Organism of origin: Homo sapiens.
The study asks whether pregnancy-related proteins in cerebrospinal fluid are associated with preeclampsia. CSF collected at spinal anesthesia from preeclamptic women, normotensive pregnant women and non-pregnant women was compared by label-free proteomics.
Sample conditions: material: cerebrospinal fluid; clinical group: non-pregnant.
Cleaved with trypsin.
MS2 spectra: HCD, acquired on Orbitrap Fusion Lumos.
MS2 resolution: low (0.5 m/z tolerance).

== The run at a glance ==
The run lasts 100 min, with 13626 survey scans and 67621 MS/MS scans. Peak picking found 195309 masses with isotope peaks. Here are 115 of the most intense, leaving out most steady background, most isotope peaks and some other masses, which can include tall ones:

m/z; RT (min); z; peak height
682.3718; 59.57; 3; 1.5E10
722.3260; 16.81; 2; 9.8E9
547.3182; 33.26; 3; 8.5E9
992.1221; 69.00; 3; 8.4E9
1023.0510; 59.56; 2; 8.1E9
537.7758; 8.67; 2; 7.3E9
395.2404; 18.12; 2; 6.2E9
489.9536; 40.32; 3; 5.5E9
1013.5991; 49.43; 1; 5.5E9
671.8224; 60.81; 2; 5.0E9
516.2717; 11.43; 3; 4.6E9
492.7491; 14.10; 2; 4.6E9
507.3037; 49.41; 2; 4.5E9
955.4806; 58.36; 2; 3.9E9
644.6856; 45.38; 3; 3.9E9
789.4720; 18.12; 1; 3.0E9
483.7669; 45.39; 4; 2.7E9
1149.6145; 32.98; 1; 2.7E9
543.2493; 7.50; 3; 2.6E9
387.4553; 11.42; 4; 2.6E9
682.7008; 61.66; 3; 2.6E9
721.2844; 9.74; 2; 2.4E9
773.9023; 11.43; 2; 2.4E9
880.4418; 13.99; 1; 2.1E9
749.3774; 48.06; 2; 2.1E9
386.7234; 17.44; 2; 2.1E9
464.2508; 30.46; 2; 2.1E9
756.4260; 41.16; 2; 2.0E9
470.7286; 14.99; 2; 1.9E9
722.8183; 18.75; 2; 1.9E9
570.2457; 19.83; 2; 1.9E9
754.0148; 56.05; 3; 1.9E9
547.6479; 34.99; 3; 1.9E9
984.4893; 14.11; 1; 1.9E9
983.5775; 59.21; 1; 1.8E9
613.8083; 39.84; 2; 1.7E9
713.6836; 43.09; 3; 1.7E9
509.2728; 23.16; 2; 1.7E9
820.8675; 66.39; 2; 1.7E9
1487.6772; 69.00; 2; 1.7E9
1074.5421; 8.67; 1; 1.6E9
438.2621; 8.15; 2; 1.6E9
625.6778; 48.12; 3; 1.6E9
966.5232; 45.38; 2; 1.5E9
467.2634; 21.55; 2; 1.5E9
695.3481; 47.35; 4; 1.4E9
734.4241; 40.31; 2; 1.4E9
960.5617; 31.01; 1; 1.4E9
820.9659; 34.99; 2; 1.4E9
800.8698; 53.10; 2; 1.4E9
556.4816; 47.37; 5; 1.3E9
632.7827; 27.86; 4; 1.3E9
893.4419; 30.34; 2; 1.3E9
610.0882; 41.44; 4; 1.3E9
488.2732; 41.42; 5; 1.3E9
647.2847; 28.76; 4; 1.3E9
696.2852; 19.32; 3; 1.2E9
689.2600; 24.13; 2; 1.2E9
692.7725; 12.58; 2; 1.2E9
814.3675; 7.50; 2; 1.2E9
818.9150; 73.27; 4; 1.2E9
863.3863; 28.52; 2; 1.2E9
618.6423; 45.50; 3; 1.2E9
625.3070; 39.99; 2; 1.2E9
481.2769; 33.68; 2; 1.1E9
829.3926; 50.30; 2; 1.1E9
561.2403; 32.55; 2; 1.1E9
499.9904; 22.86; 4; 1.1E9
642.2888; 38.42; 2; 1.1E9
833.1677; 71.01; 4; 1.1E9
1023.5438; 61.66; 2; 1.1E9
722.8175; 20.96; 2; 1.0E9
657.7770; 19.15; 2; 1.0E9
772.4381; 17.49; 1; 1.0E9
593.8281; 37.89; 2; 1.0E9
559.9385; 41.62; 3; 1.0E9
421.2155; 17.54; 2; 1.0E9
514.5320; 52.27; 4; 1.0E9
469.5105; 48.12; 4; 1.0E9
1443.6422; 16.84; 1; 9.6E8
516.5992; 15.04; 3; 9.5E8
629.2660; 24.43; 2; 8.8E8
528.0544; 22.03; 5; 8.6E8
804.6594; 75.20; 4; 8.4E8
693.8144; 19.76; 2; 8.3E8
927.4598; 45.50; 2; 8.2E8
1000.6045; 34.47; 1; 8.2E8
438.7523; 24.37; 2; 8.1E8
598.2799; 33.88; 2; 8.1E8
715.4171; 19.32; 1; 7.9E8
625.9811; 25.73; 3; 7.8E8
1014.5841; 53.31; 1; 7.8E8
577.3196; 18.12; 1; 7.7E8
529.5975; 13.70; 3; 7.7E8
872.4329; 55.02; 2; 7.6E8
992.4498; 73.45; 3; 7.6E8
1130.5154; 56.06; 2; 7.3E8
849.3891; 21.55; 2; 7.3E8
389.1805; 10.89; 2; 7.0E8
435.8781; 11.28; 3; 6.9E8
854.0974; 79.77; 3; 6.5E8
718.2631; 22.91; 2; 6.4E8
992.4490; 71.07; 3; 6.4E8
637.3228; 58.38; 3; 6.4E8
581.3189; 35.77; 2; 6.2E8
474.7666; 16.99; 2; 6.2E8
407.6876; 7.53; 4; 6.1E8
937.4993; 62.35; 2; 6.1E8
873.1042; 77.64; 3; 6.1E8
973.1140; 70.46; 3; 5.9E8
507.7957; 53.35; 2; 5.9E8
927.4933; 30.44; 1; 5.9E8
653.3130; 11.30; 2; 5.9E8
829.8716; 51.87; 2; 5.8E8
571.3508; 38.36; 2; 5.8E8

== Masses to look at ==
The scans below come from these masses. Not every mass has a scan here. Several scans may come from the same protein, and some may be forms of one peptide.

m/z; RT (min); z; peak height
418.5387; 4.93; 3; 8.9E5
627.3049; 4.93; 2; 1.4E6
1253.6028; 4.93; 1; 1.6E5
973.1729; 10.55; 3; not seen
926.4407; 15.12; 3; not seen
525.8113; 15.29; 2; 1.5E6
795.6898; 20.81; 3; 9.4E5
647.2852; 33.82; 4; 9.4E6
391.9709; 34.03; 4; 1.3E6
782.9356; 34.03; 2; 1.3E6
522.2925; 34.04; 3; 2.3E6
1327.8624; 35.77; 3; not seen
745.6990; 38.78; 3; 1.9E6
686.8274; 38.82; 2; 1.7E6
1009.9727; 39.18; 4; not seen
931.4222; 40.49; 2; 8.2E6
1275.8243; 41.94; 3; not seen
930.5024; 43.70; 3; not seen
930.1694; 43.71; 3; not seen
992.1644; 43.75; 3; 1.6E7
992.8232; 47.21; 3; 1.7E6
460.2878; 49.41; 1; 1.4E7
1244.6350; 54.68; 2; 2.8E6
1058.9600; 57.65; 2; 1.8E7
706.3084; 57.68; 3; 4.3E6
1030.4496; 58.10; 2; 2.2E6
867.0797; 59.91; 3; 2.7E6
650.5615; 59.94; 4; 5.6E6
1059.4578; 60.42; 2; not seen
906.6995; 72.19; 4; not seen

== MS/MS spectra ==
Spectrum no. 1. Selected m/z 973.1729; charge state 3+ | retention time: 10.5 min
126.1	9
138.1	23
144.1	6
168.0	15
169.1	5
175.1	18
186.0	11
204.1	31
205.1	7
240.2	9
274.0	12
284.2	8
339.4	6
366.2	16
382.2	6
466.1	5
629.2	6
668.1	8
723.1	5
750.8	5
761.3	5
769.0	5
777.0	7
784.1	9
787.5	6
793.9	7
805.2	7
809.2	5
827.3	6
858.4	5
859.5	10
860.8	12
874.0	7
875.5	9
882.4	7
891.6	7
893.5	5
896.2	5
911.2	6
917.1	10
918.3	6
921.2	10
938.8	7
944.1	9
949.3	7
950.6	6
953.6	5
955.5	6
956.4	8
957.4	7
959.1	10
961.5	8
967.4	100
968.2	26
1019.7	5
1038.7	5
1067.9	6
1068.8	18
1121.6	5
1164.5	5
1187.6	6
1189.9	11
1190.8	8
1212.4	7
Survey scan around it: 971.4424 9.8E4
First choice: APAVAEENPKESKPQAGTARPQDVNRR isolated at M+1 (65%) / APAVAEENPKESKPQ(deam)AGTARPQDVNRR (10%) / APAVAEENPKESKPQAGTARPQ(deam)DVNRR (5%) / APAVAEENPKESKPQAGTAR(cit)PQDVNRR (5%) / something else (15%)
Protein: Insulin-like growth factor-binding protein 6 (IGFBP6, P24592)
Peak assignments for the leading candidate: 175.1 -> y1 +R | 787.5 -> y6 | 955.5 -> y17^2+ | 1019.7 -> y18^2+ +K | 1189.9 -> y21^2+ +ENP | 917.1 -> y25^3+ | 240.2 -> b3 +APA | 339.4 -> b4 +V | 668.1 -> b7 or b13-NH3^2+

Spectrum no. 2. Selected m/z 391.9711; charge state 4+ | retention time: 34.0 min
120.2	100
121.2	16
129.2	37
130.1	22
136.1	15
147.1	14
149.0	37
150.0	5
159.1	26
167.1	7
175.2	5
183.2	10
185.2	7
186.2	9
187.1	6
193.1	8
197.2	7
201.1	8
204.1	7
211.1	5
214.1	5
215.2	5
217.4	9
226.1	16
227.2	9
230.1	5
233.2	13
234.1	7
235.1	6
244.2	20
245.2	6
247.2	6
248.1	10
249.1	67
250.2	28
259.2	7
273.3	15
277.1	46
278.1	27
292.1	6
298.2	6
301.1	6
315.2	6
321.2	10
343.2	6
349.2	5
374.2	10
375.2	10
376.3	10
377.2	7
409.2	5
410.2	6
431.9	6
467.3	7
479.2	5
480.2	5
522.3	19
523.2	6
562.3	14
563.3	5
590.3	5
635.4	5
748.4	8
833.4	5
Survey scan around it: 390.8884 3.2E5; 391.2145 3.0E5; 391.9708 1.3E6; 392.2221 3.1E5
First choice: LKGYQINWWKTK (99%)
Protein: Neural cell adhesion molecule L1-like protein (CHL1, O00533)
Peak assignments: 147.1 -> y1 +K | 248.1 -> y2 +T | 376.3 -> y3 +K | 562.3 -> y4 +W | 748.4 -> y5 +W | 431.9 -> y6^2+ +N | 590.3 -> b5 | 409.2 -> b7^2+ +IN | 129.2 -> y1-H2O | 230.1 -> y2-H2O | 214.1 -> a2 | 136.1 -> Y immonium | 159.1 -> W immonium | 563.3 -> y4 iso1

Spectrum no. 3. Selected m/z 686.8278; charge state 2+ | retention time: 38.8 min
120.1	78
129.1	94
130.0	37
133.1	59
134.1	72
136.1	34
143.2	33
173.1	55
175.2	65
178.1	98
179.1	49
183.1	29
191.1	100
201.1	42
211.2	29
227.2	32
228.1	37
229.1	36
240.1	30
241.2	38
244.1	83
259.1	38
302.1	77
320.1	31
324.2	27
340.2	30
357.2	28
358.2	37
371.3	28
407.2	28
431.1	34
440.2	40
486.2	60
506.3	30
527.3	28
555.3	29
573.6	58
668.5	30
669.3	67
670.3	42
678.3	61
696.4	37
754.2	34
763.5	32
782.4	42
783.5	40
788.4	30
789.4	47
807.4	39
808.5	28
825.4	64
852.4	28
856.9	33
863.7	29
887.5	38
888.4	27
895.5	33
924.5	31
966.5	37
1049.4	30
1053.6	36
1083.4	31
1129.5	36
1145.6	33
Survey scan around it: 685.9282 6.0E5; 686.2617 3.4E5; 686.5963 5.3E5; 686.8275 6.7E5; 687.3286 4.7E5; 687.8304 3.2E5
First choice: EKIDPLEVEEGD (99%)
Protein: Neural cell adhesion molecule L1-like protein (CHL1, O00533)
Peak assignments: 134.1 -> y1 +D | 191.1 -> y2 +G | 320.1 -> y3 +E | 887.5 -> y8 | 371.3 -> b3 +EKI | 486.2 -> b4 +D | 696.4 -> b6 +PL | 825.4 -> b7 +E | 924.5 -> b8 +V | 1053.6 -> b9 +E | 527.3 -> b9^2+ | 240.1 -> b2-H2O | 241.2 -> b2-NH3 | 555.3 -> a5 | 888.4 -> y8 iso1

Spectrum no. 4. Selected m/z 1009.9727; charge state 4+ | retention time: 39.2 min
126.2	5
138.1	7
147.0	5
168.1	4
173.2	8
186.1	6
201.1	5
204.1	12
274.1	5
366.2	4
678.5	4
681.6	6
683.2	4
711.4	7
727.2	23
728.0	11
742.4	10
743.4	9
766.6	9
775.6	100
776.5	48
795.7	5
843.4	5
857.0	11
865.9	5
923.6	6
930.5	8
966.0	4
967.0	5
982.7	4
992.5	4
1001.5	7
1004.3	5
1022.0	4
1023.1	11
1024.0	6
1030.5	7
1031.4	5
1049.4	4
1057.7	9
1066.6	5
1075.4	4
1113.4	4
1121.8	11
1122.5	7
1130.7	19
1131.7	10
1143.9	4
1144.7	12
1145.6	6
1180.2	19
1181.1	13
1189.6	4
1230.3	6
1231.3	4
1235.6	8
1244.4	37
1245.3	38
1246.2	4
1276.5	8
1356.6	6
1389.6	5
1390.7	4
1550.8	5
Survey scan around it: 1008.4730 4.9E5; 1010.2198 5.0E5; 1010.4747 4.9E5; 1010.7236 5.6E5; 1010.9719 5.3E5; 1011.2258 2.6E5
First choice: SLPMDHPDSSQHGPPFEGQSQVQPPPSQ(deam)EATPLQQEK (60%) / SLPMDHPDSSQHGPPFEGQSQVQPPPSQEATPLQQEK isolated at M+1 (10%) / SLPMDHPDSSQHGPPFEGQSQVQPPPSQEATPLQQ(deam)EK (10%) / SLPMDHPDSSQHGPPFEGQSQVQPPPSQEATPLQ(deam)QEK (5%) / something else (15%)
Protein: Extracellular matrix protein 1 (ECM1, Q16610)
Peak assignments for the leading candidate: 147.0 -> y1 +K | 742.4 -> y6 | 843.4 -> y7 +T | 1356.6 -> y12 | 727.2 -> y13^2+ +P | 1550.8 -> y14 +P | 775.6 -> y14^2+ | 201.1 -> b2 +SL | 1389.6 -> b13 | 865.9 -> b16^2+ +PPF | 930.5 -> b17^2+ +E | 1023.1 -> b19^2+ +GQ | 1066.6 -> b20^2+ +S | 1130.7 -> b21^2+ +Q | 1180.2 -> b22^2+ +V | 1244.4 -> b23^2+ +Q | 1049.4 -> b10-H2O | 857.0 -> b16-H2O^2+ | 1057.7 -> b20-H2O^2+ | 1121.8 -> b21-H2O^2+ | 173.2 -> a2 | 1390.7 -> b13 iso1

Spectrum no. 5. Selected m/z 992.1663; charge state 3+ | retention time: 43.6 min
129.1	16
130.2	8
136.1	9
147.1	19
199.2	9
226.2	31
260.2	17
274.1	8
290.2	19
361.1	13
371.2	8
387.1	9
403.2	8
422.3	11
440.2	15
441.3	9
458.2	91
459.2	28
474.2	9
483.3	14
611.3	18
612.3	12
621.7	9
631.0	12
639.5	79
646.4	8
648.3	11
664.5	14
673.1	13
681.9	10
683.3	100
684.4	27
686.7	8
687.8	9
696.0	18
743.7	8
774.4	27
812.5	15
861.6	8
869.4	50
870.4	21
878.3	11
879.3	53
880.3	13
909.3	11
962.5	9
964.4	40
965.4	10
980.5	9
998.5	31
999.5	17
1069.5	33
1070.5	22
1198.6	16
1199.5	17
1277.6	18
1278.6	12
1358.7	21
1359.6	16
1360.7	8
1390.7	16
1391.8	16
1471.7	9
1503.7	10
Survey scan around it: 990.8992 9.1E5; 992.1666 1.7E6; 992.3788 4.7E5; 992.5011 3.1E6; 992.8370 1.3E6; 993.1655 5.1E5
First choice: KPQSAVYSTGSNGILLC(cam)EAEGEPQPTIK (99%)
Protein: Neural cell adhesion molecule L1-like protein (CHL1, O00533)
Peak assignments: 147.1 -> y1 +K | 260.2 -> y2 +I | 361.1 -> y3 +T | 458.2 -> y4 +P | 683.3 -> y6 +PQ | 812.5 -> y7 +E | 869.4 -> y8 +G | 998.5 -> y9 +E | 1069.5 -> y10 +A | 1198.6 -> y11 +E | 1358.7 -> y12 +C(cam) | 1471.7 -> y13 +L | 878.3 -> y16^2+ +GIL | 226.2 -> b2 +KP | 611.3 -> b6 | 774.4 -> b7 +Y | 861.6 -> b8 +S | 962.5 -> b9 +T | 1277.6 -> b13 | 639.5 -> b13^2+ | 1390.7 -> b14 +I | 696.0 -> b14^2+ | 1503.7 -> b15 +L | 129.1 -> y1-H2O | 440.2 -> y4-H2O | 136.1 -> Y immonium | 459.2 -> y4 iso1 | 684.4 -> y6 iso1 | 870.4 -> y8 iso1 | 999.5 -> y9 iso1 | 1070.5 -> y10 iso1 | 1278.6 -> b13 iso1 | 1359.6 -> y12 iso1 | 1391.8 -> b14 iso1

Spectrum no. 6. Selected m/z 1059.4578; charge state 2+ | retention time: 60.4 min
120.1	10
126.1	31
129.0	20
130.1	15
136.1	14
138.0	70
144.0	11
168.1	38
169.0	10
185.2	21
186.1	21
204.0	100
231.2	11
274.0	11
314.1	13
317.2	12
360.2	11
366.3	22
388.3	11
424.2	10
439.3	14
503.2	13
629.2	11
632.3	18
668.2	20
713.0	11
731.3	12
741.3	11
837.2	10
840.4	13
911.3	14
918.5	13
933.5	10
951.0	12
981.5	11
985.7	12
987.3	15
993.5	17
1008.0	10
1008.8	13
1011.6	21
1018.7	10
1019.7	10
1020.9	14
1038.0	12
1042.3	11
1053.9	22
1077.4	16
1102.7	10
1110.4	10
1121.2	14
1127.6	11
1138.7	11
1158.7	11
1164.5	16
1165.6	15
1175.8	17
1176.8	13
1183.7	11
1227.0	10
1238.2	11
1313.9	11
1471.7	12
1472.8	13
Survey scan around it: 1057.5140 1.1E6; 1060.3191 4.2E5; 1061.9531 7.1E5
First choice: TTEEDAGSYSC(cam)WVEN(deam)AIGK (90%)
Protein: Neural cell adhesion molecule L1-like protein (CHL1, O00533)
Peak assignments: 204.0 -> y2 +GK | 317.2 -> y3 +I | 388.3 -> y4 +A | 503.2 -> y5 +N(deam) | 632.3 -> y6 +E | 731.3 -> y7 +V | 1077.4 -> y9 +C(cam)W | 1164.5 -> y10 +S | 1471.7 -> y13 +GSY | 1008.8 -> y18^2+ | 129.0 -> y1-H2O | 314.1 -> b3-H2O | 629.2 -> b6-H2O | 136.1 -> Y immonium | 1472.8 -> y13 iso1

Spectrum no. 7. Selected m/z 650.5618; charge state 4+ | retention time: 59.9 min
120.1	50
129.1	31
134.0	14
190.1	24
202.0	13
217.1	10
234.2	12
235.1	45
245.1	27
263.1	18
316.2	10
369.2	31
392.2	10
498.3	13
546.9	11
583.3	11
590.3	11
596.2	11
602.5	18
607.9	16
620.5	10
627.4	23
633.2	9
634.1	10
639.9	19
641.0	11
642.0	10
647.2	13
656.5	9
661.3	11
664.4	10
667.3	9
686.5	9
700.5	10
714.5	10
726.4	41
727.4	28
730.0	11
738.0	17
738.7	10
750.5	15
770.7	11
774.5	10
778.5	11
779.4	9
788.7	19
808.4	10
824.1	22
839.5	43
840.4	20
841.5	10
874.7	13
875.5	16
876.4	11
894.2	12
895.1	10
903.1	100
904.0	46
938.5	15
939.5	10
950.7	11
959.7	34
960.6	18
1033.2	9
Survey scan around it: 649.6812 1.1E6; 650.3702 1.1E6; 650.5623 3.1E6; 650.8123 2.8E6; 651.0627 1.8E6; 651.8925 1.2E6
First choice: C(cam)TASN(deam)FLGTATHDFHVIVEEPPR (85%) / something else (15%)
Protein: Neural cell adhesion molecule L1-like protein (CHL1, O00533)
Peak assignments: 369.2 -> y3 +PPR | 498.3 -> y4 +E | 627.4 -> y5 +E | 726.4 -> y6 +V | 839.5 -> y7 +I | 938.5 -> y8 +V | 738.0 -> y12^2+ | 788.7 -> y13^2+ +T | 824.1 -> y14^2+ +A | 874.7 -> y15^2+ +T | 903.1 -> y16^2+ +G | 959.7 -> y17^2+ +L | 1033.2 -> y18^2+ +F | 234.2 -> a2 | 120.1 -> F immonium | 840.4 -> y7 iso1 | 939.5 -> y8 iso1

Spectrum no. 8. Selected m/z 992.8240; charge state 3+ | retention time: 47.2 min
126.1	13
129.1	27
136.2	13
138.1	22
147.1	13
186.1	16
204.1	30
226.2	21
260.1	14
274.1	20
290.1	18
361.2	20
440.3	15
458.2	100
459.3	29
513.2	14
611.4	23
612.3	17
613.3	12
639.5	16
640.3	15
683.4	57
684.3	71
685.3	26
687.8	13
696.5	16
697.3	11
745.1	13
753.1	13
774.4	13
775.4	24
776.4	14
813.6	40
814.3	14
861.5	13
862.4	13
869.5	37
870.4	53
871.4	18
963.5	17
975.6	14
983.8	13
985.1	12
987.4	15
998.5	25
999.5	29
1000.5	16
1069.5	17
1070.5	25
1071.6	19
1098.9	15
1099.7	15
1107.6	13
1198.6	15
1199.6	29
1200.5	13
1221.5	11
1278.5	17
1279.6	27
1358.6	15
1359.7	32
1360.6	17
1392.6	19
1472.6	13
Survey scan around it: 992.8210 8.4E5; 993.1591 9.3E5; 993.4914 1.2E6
Compared with scan 5, the neutral mass is about 1.97 Da heavier. Shared peaks include that scan's b2, y1, y2, y3 and y4.
First choice: KPQ(deam)SAVYSTGSNGILLC(cam)EAEGEPQ(deam)PTIK (75%) / KPQ(deam)SAVYSTGSNGILLC(cam)EAEGEPQPTIK isolated at M+1 (10%) / KPQ(deam)SAVYSTGSN(deam)GILLC(cam)EAEGEPQPTIK (5%)
Protein: Neural cell adhesion molecule L1-like protein (CHL1, O00533)
Peak assignments for the leading candidate: 147.1 -> y1 +K | 260.1 -> y2 +I | 361.2 -> y3 +T | 458.2 -> y4 +P | 684.3 -> y6 +PQ(deam) | 813.6 -> y7 +E | 870.4 -> y8 +G | 999.5 -> y9 +E | 1070.5 -> y10 +A | 1199.6 -> y11 +E | 1359.7 -> y12 +C(cam) | 1472.6 -> y13 +L | 226.2 -> b2 +KP | 513.2 -> b5 +Q(deam)SA | 775.4 -> b7 +VY | 862.4 -> b8 +S | 963.5 -> b9 +T | 1107.6 -> b11 +GS | 1221.5 -> b12 +N | 611.4 -> b12^2+ | 1278.5 -> b13 +G | 696.5 -> b14^2+ +I | 753.1 -> b15^2+ +L | 129.1 -> y1-H2O | 440.3 -> y4-H2O | 869.5 -> y16-H2O^2+ | 998.5 -> y19-H2O^2+ | 136.2 -> Y immonium | 459.3 -> y4 iso1 | 685.3 -> y6 iso1 | 776.4 -> b7 iso1 | 871.4 -> y8 iso1 | 1000.5 -> y9 iso1 | 1071.6 -> y10 iso1 | 1200.5 -> y11 iso1 | 1360.6 -> y12 iso1

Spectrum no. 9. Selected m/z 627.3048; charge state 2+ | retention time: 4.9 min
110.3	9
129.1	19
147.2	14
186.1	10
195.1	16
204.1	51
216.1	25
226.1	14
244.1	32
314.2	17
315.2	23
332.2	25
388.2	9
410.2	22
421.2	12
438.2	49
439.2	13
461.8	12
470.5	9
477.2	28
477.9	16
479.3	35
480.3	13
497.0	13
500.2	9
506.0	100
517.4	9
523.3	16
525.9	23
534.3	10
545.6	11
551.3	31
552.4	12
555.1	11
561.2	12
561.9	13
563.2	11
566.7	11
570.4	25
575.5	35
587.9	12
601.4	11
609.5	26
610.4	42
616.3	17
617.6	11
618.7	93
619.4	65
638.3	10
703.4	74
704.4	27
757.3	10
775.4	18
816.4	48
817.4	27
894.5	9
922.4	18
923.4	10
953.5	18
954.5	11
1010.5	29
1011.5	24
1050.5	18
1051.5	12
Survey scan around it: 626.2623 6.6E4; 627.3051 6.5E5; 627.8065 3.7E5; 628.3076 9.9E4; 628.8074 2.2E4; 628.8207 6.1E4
First choice: NEGHISHFQGK (99%)
Protein: Neural cell adhesion molecule L1-like protein (CHL1, O00533)
Peak assignments: 147.2 -> y1 +K | 204.1 -> y2 +G | 332.2 -> y3 +Q | 479.3 -> y4 +F | 616.3 -> y5 +H | 703.4 -> y6 +S | 816.4 -> y7 +I | 953.5 -> y8 +H | 477.2 -> y8^2+ | 1010.5 -> y9 +G | 506.0 -> y9^2+ | 570.4 -> y10^2+ +E | 244.1 -> b2 +NE | 438.2 -> b4 +GH | 551.3 -> b5 +I | 638.3 -> b6 +S | 775.4 -> b7 +H | 922.4 -> b8 +F | 1050.5 -> b9 +Q | 129.1 -> y1-H2O | 186.1 -> y2-H2O | 314.2 -> y3-H2O | 315.2 -> y3-NH3 | 226.1 -> b2-H2O | 421.2 -> b4-NH3 | 757.3 -> b7-H2O | 216.1 -> a2 | 410.2 -> a4 | 523.3 -> a5 | 894.5 -> a8 | 618.7 -> prec-H2O^2+ | 439.2 -> b4 iso1 | 480.3 -> y4 iso1 | 552.4 -> b5 iso1 | 704.4 -> y6 iso1 | 817.4 -> y7 iso1 | 923.4 -> b8 iso1 | 954.5 -> y8 iso1 | 1051.5 -> b9 iso1

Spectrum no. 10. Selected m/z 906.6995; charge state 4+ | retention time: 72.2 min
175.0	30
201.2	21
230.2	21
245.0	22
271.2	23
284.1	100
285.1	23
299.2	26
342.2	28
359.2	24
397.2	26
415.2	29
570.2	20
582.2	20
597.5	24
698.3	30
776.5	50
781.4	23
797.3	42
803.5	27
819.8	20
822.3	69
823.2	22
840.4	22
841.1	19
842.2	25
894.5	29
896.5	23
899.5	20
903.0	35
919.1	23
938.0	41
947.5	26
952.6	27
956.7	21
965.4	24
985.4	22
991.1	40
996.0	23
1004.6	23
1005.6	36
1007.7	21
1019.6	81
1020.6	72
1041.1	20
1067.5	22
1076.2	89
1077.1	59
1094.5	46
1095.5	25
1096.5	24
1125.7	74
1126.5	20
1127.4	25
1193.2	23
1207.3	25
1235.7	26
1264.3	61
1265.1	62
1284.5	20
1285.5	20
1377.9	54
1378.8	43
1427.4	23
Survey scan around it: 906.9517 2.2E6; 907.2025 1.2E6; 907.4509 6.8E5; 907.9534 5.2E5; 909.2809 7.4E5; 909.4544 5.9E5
First choice: not identified

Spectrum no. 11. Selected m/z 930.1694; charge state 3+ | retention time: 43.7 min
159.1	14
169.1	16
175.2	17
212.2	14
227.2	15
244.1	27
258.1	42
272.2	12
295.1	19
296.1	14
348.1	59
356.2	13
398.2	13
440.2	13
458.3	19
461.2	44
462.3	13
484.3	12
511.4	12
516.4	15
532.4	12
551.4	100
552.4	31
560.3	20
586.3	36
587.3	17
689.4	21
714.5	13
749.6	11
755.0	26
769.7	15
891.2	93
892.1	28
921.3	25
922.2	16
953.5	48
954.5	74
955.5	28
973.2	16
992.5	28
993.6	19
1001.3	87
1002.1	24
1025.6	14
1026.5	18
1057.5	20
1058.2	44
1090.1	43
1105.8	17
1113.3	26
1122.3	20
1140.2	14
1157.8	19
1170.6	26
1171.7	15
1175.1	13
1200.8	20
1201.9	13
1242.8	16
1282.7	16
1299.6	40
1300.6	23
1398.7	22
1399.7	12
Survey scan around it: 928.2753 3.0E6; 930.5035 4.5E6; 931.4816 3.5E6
First choice: EGAMSAQLGYPVVGWHIANKKPPLPK (99%)
Protein: Dystroglycan 1 (DAG1, Q14118)
Peak assignments: 244.1 -> y2 +PK | 551.4 -> y5 +PPL | 461.2 -> y8^2+ +NKK | 992.5 -> y9 +A | 1105.8 -> y10 +I | 1242.8 -> y11 +H | 891.2 -> y16^2+ | 1001.3 -> y18^2+ +GY | 1057.5 -> y19^2+ +L | 1200.8 -> y22^2+ +SAQ | 258.1 -> b3 +EGA | 159.1 -> W immonium | 552.4 -> y5 iso1 | 993.6 -> y9 iso1

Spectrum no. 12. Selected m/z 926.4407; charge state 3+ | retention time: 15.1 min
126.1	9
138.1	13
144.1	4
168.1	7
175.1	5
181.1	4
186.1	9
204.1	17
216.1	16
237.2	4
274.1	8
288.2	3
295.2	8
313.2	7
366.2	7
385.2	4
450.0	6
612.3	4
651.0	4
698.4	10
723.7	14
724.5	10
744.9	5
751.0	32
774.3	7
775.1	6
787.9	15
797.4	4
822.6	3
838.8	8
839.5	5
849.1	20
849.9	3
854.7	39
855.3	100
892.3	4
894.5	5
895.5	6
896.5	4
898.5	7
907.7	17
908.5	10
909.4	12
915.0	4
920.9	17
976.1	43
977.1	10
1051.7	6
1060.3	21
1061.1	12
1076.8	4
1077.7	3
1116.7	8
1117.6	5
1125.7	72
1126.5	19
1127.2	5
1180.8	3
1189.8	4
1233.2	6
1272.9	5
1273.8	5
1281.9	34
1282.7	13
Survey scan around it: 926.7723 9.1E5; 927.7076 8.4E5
First choice: SQPSQPSDHHETPPAAPDRNPQ(deam)NIR (60%) / SQPSQPSDHHETPPAAPDRN(deam)PQNIR (25%) / SQPSQPSDHHETPPAAPDRNPQN(deam)IR (10%)
The fragments leave the site open.
Protein: Neural cell adhesion molecule L1-like protein (CHL1, O00533)
Peak assignments for the leading candidate: 175.1 -> y1 +R | 288.2 -> y2 +I | 898.5 -> y7 | 450.0 -> y7^2+ | 723.7 -> y13^2+ | 907.7 -> y16^2+ +HET | 976.1 -> y17^2+ +H | 1125.7 -> y20^2+ +PSD | 751.0 -> y20^3+ | 1189.8 -> y21^2+ +Q | 1233.2 -> y22^2+ +S | 822.6 -> y22^3+ | 1281.9 -> y23^2+ +P | 854.7 -> y23^3+ | 216.1 -> b2 +SQ | 313.2 -> b3 +P | 385.2 -> y3-NH3 | 1116.7 -> y20-H2O^2+ | 295.2 -> b3-H2O | 849.1 -> y23-H2O^3+ or y23-NH3^3+ | 920.9 -> prec-H2O^3+

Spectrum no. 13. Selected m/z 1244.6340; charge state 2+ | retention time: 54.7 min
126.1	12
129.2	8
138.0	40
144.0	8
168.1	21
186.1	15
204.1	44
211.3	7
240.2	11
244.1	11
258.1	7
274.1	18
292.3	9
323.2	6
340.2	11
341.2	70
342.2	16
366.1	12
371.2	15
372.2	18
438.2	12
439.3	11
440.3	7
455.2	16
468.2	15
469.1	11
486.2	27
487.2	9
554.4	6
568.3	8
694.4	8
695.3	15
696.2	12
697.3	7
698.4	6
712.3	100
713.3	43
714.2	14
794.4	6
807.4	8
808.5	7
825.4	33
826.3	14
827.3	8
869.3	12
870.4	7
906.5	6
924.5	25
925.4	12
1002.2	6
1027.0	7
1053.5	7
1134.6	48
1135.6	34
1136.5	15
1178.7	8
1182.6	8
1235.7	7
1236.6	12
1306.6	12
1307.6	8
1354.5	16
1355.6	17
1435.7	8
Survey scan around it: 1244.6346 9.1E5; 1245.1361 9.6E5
Compared with scan 3, the neutral mass is about 1115.61 Da heavier. The peaks in common include that scan's b3, b4 and b9. Shifted by that mass: that scan's y2 to 1306.6 (y12 here), y3 to 1435.7 (y13 here).
First choice: EKIDPLEVEEGDPIVLPC(cam)NPPK (99%)
Protein: Neural cell adhesion molecule L1-like protein (CHL1, O00533)
Peak assignments: 244.1 -> y2 +PK | 341.2 -> y3 +P | 455.2 -> y4 +N | 712.3 -> y6 +PC(cam) | 1134.6 -> y10 | 1306.6 -> y12 +GD | 1435.7 -> y13 +E | 1002.2 -> y18^2+ | 258.1 -> b2 +EK | 371.2 -> b3 +I | 486.2 -> b4 +D | 1053.5 -> b9 | 1182.6 -> b10 +E | 1354.5 -> b12 +GD | 129.2 -> y1-H2O | 323.2 -> y3-H2O | 438.2 -> y4-NH3 | 694.4 -> y6-H2O | 695.3 -> y6-NH3 | 240.2 -> b2-H2O | 468.2 -> b4-H2O | 807.4 -> b7-H2O or y7-H2O | 825.4 -> y7 or b7 | 924.5 -> y8 or b8 | 1235.7 -> prec-H2O^2+ | 1236.6 -> prec-NH3^2+ | 487.2 -> b4 iso1 | 713.3 -> y6 iso1 | 1135.6 -> y10 iso1 | 1307.6 -> y12 iso1 | 1355.6 -> b12 iso1

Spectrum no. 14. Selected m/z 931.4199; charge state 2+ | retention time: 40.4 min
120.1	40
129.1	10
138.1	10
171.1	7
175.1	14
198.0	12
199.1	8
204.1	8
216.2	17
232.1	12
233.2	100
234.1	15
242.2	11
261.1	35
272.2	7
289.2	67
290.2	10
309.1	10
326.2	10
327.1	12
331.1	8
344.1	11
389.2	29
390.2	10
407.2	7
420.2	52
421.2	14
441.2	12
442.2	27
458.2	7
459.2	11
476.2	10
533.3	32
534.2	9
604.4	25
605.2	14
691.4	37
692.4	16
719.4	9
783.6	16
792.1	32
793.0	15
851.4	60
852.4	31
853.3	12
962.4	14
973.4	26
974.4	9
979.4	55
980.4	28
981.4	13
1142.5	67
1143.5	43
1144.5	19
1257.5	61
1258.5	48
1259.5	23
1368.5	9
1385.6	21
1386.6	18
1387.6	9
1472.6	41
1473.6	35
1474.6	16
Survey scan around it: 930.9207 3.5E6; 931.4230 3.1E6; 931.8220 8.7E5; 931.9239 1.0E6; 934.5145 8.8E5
First choice: FIQSQDYQC(cam)SALMGGR isolated at M+1 (85%) / something else (15%)
Protein: Macrophage colony-stimulating factor 1 receptor (CSF1R, P07333)
Peak assignments: 175.1 -> y1 +R | 232.1 -> y2 +G | 289.2 -> y3 +G | 420.2 -> y4 +M | 533.3 -> y5 +L | 691.4 -> y7 +SA | 851.4 -> y8 +C(cam) | 979.4 -> y9 +Q | 1142.5 -> y10 +Y | 1257.5 -> y11 +D | 1385.6 -> y12 +Q | 1472.6 -> y13 +S | 261.1 -> b2 +FI | 389.2 -> b3 +Q | 476.2 -> b4 +S | 719.4 -> b6 +QD | 272.2 -> y3-NH3 | 962.4 -> y9-NH3 | 1368.5 -> y12-NH3 | 458.2 -> b4-H2O | 459.2 -> b4-NH3 | 233.2 -> a2 | 604.4 -> y6 or b5 | 390.2 -> b3 iso1 | 421.2 -> y4 iso1 | 534.2 -> y5 iso1 | 692.4 -> y7 iso1 | 852.4 -> y8 iso1 | 980.4 -> y9 iso1 | 1143.5 -> y10 iso1 | 1258.5 -> y11 iso1 | 1386.6 -> y12 iso1 | 1473.6 -> y13 iso1

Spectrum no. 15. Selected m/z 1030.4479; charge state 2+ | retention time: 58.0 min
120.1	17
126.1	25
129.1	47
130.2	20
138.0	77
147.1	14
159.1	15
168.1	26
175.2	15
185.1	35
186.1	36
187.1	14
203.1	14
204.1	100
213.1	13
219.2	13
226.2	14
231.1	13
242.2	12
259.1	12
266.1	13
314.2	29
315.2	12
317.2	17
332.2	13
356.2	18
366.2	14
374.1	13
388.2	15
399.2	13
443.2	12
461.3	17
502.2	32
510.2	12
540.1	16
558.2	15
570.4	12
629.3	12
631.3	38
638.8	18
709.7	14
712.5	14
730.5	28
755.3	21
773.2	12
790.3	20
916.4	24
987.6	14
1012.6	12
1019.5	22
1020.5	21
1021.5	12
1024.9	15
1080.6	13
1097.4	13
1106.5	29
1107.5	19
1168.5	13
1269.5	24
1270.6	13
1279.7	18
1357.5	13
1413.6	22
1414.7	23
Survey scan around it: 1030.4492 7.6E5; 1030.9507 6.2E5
Compared with scan 6, the neutral mass is about 58.02 Da lighter. Recurring here: that scan's y2, y3 and y4. Moved by the same mass: scan 6's y9 to 1019.5, y10 to 1106.5, y13 to 1413.6.
First choice: TTEEDAGSYSCWVENAIGK (99%)
Protein: Neural cell adhesion molecule L1-like protein (CHL1, O00533)
Peak assignments: 147.1 -> y1 +K | 204.1 -> y2 +G | 317.2 -> y3 +I | 388.2 -> y4 +A | 502.2 -> y5 +N | 631.3 -> y6 +E | 730.5 -> y7 +V | 916.4 -> y8 +W | 1019.5 -> y9 +C | 510.2 -> y9^2+ | 1106.5 -> y10 +S | 1269.5 -> y11 +Y | 1413.6 -> y13 +GS | 203.1 -> b2 +TT | 332.2 -> b3 +E | 461.3 -> b4 +E | 129.1 -> y1-H2O | 186.1 -> y2-H2O | 185.1 -> b2-H2O | 443.2 -> b4-H2O | 558.2 -> b5-H2O | 629.3 -> b6-H2O | 773.2 -> b8-H2O | 175.2 -> a2 | 159.1 -> W immonium | 1107.5 -> y10 iso1 | 1270.6 -> y11 iso1 | 1414.7 -> y13 iso1

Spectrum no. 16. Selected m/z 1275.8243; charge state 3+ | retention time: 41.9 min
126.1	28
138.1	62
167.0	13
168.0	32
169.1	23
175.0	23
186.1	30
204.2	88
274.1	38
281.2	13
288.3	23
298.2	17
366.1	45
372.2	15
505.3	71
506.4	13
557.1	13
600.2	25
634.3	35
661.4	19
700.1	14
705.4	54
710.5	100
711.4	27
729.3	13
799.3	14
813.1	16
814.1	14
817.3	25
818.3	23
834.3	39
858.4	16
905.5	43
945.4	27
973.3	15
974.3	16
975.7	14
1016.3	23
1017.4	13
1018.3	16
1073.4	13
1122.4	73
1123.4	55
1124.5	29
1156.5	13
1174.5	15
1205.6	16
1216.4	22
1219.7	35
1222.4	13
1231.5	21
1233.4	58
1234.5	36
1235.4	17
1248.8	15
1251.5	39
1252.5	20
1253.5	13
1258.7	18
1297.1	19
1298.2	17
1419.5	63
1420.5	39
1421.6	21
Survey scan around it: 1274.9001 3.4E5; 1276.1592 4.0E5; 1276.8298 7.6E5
First choice: C(cam)PGC(cam)GQ(deam)GVQAGC(cam)PGGC(cam)VEEEDGGSPAEGC(cam)AEAEGC(cam)LR (90%)
Protein: Insulin-like growth factor-binding protein 6 (IGFBP6, P24592)
Peak assignments: 175.0 -> y1 +R | 288.3 -> y2 +L | 505.3 -> y4 +GC(cam) | 634.3 -> y5 +E | 705.4 -> y6 +A | 834.3 -> y7 +E | 905.5 -> y8 +A | 1122.4 -> y10 +GC(cam) | 1251.5 -> y11 +E | 1419.5 -> y13 +PA | 710.5 -> y13^2+ | 1219.7 -> y23^2+ | 1248.8 -> y24^2+ +G | 1297.1 -> y25^2+ +P | 817.3 -> b8 | 945.4 -> b9 +Q | 1016.3 -> b10 +A | 1073.4 -> b11 +G | 1233.4 -> b12 +C(cam) | 799.3 -> b8-H2O | 1216.4 -> b12-NH3 | 506.4 -> y4 iso1 | 1017.4 -> b10 iso1 | 1123.4 -> y10 iso1 | 1234.5 -> b12 iso1 | 1420.5 -> y13 iso1

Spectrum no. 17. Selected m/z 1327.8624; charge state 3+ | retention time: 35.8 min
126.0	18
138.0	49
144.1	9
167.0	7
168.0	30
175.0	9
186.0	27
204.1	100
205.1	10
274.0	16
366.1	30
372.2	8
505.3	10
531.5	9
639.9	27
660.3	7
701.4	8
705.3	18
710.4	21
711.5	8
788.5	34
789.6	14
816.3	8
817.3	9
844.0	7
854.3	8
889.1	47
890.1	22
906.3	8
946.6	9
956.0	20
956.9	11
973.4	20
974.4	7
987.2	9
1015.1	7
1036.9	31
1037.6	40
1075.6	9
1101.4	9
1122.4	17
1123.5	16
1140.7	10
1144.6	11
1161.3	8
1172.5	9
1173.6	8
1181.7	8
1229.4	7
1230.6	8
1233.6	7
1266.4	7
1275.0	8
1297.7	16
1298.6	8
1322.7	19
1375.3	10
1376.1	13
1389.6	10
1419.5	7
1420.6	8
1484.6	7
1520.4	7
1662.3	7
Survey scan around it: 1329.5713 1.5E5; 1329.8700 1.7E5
First choice: C(cam)PGC(cam)GQGVQAGC(cam)PGGC(cam)VEEEDGGSPAEGC(cam)AEAEGC(cam)LRR isolated at M+1 (75%) / C(cam)PGC(cam)GQGVQ(deam)AGC(cam)PGGC(cam)VEEEDGGSPAEGC(cam)AEAEGC(cam)LRR (5%) / something else (20%)
Protein: Insulin-like growth factor-binding protein 6 (IGFBP6, P24592)
Peak assignments for the leading candidate: 175.0 -> y1 +R | 531.5 -> y9^2+ | 639.9 -> y11^2+ +GC(cam) | 788.5 -> y14^2+ +PAE | 889.1 -> y17^2+ +GGS | 946.6 -> y18^2+ +D | 1075.6 -> y20^2+ +EE | 1375.3 -> y26^2+ | 660.3 -> b6 | 816.3 -> b8 +GV | 973.4 -> y8-NH3 | 1389.6 -> y12-H2O | 1122.4 -> b22-H2O^2+ | 974.4 -> y8-NH3 iso1

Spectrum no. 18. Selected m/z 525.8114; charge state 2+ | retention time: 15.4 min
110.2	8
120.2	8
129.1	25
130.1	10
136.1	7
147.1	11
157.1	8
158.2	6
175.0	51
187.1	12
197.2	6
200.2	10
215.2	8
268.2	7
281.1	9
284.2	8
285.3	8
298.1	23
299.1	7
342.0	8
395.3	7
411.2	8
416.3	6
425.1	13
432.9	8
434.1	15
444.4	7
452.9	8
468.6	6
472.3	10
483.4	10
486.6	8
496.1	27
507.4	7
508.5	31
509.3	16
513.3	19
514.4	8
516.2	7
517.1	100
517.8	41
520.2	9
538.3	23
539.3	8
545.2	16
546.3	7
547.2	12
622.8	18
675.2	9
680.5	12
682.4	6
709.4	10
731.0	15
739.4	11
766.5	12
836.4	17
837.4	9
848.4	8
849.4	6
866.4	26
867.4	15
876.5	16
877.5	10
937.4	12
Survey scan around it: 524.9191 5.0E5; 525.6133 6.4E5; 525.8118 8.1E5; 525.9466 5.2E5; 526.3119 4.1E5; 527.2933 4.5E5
First choice: QRIDLLHR (98%)
Protein: Dystroglycan 1 (DAG1, Q14118)
Peak assignments: 175.0 -> y1 +R | 538.3 -> y4 +LLH | 766.5 -> y6 +ID | 513.3 -> b4 | 739.4 -> b6 +LL | 876.5 -> b7 +H | 157.1 -> y1-H2O | 268.2 -> b2-NH3 | 517.1 -> prec-H2O^2+ | 110.2 -> H immonium | 514.4 -> b4 iso1 | 539.3 -> y4 iso1 | 877.5 -> b7 iso1

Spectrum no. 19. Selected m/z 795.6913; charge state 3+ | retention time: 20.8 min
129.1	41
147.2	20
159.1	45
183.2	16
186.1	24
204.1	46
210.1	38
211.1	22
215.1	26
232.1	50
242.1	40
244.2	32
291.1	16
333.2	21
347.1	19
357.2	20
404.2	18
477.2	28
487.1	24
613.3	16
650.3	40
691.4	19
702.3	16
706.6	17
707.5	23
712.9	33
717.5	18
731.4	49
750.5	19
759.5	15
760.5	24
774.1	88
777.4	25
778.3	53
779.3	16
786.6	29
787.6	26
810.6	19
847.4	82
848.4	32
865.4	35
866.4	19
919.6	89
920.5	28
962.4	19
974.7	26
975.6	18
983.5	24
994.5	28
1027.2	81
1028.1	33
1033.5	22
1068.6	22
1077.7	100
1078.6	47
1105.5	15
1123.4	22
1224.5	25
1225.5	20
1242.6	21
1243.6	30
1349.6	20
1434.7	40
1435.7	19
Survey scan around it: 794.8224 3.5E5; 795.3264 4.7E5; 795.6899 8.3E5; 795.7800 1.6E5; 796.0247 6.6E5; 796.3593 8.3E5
First choice: AC(cam)TSQ(deam)GC(cam)GKPITEESSTLGEGSK (60%) / something else (40%)
Protein: Neural cell adhesion molecule L1-like protein (CHL1, O00533), if the peptide is right
Peak assignments: 147.2 -> y1 +K | 291.1 -> y3 +GS | 477.2 -> y5 +GE | 691.4 -> y7 +TL | 778.3 -> y8 +S | 865.4 -> y9 +S | 994.5 -> y10 +E | 1123.4 -> y11 +E | 1224.5 -> y12 +T | 1434.7 -> y14 +PI | 810.6 -> y16^2+ +GK | 1027.2 -> y20^2+ | 1077.7 -> y21^2+ +T | 232.1 -> b2 +AC(cam) | 333.2 -> b3 +T | 129.1 -> y1-H2O | 1105.5 -> y11-H2O | 1068.6 -> y21-H2O^2+ | 204.1 -> a2 | 613.3 -> y12^2+ or y18^3+ | 974.7 -> y19-H2O^2+ or b19-H2O^2+ | 983.5 -> y19^2+ or b19^2+ | 779.3 -> y8 iso1 | 866.4 -> y9 iso1 | 1225.5 -> y12 iso1 | 1435.7 -> y14 iso1

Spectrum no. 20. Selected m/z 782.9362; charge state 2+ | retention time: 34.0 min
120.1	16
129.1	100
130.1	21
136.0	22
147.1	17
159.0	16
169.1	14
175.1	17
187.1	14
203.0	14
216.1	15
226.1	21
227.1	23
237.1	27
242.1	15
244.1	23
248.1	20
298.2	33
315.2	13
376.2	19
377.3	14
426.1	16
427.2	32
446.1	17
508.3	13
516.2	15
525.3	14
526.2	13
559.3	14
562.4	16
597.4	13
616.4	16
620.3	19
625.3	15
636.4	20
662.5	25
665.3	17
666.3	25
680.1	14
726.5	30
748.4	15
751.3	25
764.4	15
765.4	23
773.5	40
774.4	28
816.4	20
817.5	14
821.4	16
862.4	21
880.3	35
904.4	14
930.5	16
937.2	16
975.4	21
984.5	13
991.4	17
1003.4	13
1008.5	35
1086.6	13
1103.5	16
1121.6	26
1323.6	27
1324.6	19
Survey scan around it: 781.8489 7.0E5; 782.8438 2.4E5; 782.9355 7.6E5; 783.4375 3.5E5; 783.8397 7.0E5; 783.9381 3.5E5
The same neutral mass as scan 2, in a different charge state and at about the same time. The peaks in common include that scan's y1, y2, y3, y4 and y5.
First choice: LKGYQINWWKTK (99%)
Protein: Neural cell adhesion molecule L1-like protein (CHL1, O00533)
Peak assignments: 147.1 -> y1 +K | 248.1 -> y2 +T | 376.2 -> y3 +K | 562.4 -> y4 +W | 748.4 -> y5 +W | 862.4 -> y6 +N | 975.4 -> y7 +I | 1103.5 -> y8 +Q | 1323.6 -> y10 +GY | 662.5 -> y10^2+ | 726.5 -> y11^2+ +K | 242.1 -> b2 +LK | 1003.4 -> b8 | 129.1 -> y1-H2O | 1086.6 -> y8-NH3 | 773.5 -> prec-H2O^2+ | 136.0 -> Y immonium | 159.0 -> W immonium | 1324.6 -> y10 iso1

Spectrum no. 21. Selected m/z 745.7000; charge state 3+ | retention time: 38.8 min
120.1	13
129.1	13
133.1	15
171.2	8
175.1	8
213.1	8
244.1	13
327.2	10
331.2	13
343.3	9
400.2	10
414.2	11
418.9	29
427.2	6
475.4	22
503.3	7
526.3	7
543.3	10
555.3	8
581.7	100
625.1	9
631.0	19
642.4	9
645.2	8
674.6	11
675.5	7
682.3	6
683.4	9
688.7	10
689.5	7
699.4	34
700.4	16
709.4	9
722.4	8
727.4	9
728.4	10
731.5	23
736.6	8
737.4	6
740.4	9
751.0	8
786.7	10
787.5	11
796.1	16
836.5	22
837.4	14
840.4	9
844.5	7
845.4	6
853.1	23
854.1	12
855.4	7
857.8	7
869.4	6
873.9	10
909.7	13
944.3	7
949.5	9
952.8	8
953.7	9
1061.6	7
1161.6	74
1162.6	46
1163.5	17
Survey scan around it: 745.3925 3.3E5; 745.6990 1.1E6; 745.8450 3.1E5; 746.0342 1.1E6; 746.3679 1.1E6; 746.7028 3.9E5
First choice: LGC(cam)SLNQ(deam)NSVPDIHGVEAPAR (65%) / LGC(cam)SLNQN(deam)SVPDIHGVEAPAR (25%) / LGC(cam)SLN(deam)QNSVPDIHGVEAPAR (5%)
The fragments leave the site open.
Protein: Dystroglycan 1 (DAG1, Q14118)
Peak assignments for the leading candidate: 175.1 -> y1 +R | 343.3 -> y3 +PA | 414.2 -> y4 +A | 543.3 -> y5 +E | 642.4 -> y6 +V | 699.4 -> y7 +G | 836.5 -> y8 +H | 418.9 -> y8^2+ | 949.5 -> y9 +I | 475.4 -> y9^2+ | 1161.6 -> y11 +PD | 581.7 -> y11^2+ | 631.0 -> y12^2+ +V | 674.6 -> y13^2+ +S | 731.5 -> y14^2+ +N | 796.1 -> y15^2+ +Q(deam) | 853.1 -> y16^2+ +N | 909.7 -> y17^2+ +L | 1061.6 -> y20^2+ +GC(cam)S | 171.2 -> b2 +LG | 331.2 -> b3 +C(cam) | 645.2 -> b6 +SLN | 526.3 -> y5-NH3 | 682.3 -> y7-NH3 | 722.4 -> y14-H2O^2+ | 400.2 -> b4-H2O | 503.3 -> a5 | 837.4 -> y8 iso1 | 1162.6 -> y11 iso1

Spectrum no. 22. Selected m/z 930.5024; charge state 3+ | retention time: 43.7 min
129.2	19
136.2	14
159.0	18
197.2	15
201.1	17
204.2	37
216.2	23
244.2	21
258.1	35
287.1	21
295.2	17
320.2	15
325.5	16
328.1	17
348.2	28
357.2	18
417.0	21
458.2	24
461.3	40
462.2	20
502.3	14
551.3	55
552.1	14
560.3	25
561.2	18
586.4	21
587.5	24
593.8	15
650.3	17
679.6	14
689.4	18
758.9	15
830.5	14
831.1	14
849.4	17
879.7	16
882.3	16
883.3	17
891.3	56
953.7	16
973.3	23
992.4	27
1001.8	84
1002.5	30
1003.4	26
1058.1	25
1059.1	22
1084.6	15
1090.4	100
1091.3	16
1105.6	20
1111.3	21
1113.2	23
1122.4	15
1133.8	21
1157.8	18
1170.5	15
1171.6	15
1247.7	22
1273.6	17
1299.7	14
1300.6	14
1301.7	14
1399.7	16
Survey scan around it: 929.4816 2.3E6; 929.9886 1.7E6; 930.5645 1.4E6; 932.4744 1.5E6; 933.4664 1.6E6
First choice: unidentified

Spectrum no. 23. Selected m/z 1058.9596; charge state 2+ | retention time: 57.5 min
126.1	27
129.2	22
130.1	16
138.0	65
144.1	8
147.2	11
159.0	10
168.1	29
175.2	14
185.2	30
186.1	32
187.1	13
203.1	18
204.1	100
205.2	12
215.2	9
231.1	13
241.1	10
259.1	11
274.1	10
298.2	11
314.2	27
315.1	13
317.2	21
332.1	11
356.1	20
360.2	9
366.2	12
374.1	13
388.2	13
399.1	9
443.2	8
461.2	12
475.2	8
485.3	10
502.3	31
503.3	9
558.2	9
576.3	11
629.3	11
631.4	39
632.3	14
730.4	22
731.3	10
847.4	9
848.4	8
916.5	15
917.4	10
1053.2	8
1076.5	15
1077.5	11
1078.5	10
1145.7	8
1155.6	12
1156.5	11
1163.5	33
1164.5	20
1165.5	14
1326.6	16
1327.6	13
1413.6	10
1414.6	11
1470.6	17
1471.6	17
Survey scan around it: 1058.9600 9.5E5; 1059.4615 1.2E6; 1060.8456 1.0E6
Against scan 15, the neutral mass is about 57.02 Da heavier. The peaks in common include scan 15's y1, y2, y3, y4, y5, y6, y7 and y8. Shifted by that mass: scan 15's y9 to 1076.5, y10 to 1163.5, y11 to 1326.6, y13 to 1470.6.
First choice: TTEEDAGSYSC(cam)WVENAIGK (99%)
Protein: Neural cell adhesion molecule L1-like protein (CHL1, O00533)
Peak assignments: 147.2 -> y1 +K | 204.1 -> y2 +G | 317.2 -> y3 +I | 388.2 -> y4 +A | 502.3 -> y5 +N | 631.4 -> y6 +E | 730.4 -> y7 +V | 916.5 -> y8 +W | 1076.5 -> y9 +C(cam) | 1163.5 -> y10 +S | 1326.6 -> y11 +Y | 1413.6 -> y12 +S | 1470.6 -> y13 +G | 203.1 -> b2 +TT | 332.1 -> b3 +E | 461.2 -> b4 +E | 576.3 -> b5 +D | 186.1 -> y2-H2O | 485.3 -> y5-NH3 | 185.2 -> b2-H2O | 314.2 -> b3-H2O | 443.2 -> b4-H2O | 558.2 -> b5-H2O | 629.3 -> b6-H2O | 175.2 -> a2 | 159.0 -> W immonium | 503.3 -> y5 iso1 | 632.3 -> y6 iso1 | 731.3 -> y7 iso1 | 917.4 -> y8 iso1 | 1077.5 -> y9 iso1 | 1164.5 -> y10 iso1 | 1327.6 -> y11 iso1 | 1414.6 -> y12 iso1 | 1471.6 -> y13 iso1

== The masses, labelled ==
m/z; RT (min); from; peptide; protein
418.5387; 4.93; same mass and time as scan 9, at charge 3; NEGHISHFQGK; CHL1
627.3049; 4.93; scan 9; NEGHISHFQGK; CHL1
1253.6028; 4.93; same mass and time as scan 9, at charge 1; NEGHISHFQGK; CHL1
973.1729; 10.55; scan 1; APAVAEENPKESKPQAGTARPQDVNRR isolated at M+1 (modification uncertain); IGFBP6
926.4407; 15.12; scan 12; SQPSQPSDHHETPPAAPDRNPQ(deam)NIR (site uncertain); CHL1
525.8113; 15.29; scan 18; QRIDLLHR; DAG1
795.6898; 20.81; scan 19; AC(cam)TSQ(deam)GC(cam)GKPITEESSTLGEGSK (uncertain); CHL1, if the peptide is right
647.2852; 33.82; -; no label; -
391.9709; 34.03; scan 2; LKGYQINWWKTK; CHL1
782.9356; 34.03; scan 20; LKGYQINWWKTK; CHL1
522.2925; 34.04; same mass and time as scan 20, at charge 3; LKGYQINWWKTK; CHL1
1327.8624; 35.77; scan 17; C(cam)PGC(cam)GQGVQAGC(cam)PGGC(cam)VEEEDGGSPAEGC(cam)AEAEGC(cam)LRR isolated at M+1 (modification uncertain); IGFBP6
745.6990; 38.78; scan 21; LGC(cam)SLNQ(deam)NSVPDIHGVEAPAR (site uncertain); DAG1
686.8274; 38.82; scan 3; EKIDPLEVEEGD; CHL1
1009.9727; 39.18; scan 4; SLPMDHPDSSQHGPPFEGQSQVQPPPSQ(deam)EATPLQQEK (modification uncertain); ECM1
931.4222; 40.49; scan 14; FIQSQDYQC(cam)SALMGGR isolated at M+1; CSF1R
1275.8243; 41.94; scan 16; C(cam)PGC(cam)GQ(deam)GVQAGC(cam)PGGC(cam)VEEEDGGSPAEGC(cam)AEAEGC(cam)LR; IGFBP6
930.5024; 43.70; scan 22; no label; -
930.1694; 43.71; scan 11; EGAMSAQLGYPVVGWHIANKKPPLPK; DAG1
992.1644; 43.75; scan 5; KPQSAVYSTGSNGILLC(cam)EAEGEPQPTIK; CHL1
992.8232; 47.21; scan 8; KPQ(deam)SAVYSTGSNGILLC(cam)EAEGEPQ(deam)PTIK (modification uncertain); CHL1
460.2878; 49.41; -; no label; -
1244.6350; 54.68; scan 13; EKIDPLEVEEGDPIVLPC(cam)NPPK; CHL1
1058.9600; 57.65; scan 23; TTEEDAGSYSC(cam)WVENAIGK; CHL1
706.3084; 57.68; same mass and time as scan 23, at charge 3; TTEEDAGSYSC(cam)WVENAIGK; CHL1
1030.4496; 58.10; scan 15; TTEEDAGSYSCWVENAIGK; CHL1
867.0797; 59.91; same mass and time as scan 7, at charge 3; C(cam)TASN(deam)FLGTATHDFHVIVEEPPR; CHL1
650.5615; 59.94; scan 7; C(cam)TASN(deam)FLGTATHDFHVIVEEPPR; CHL1
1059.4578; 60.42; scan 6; TTEEDAGSYSC(cam)WVEN(deam)AIGK; CHL1
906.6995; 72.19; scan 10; no label; -

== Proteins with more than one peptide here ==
- Scans 1, 16 and 17: 3 peptides of Insulin-like growth factor-binding protein 6 (IGFBP6, P24592). These scans cover residues 29-66 and 109-135 of its 240 residues.
- Scans 2, 3, 5, 6, 7, 8, 9, 12, 13, 15, 20 and 23: 8 peptides of Neural cell adhesion molecule L1-like protein (CHL1, O00533). These scans cover residues 96-106, 136-157, 310-332, 336-363, 484-502, 695-719 and 842-853 of its 1208 residues. Scan 19 may belong here too.
- Scans 11, 18 and 21: 3 peptides of Dystroglycan 1 (DAG1, Q14118). These scans cover residues 206-213 and 262-308 of its 895 residues.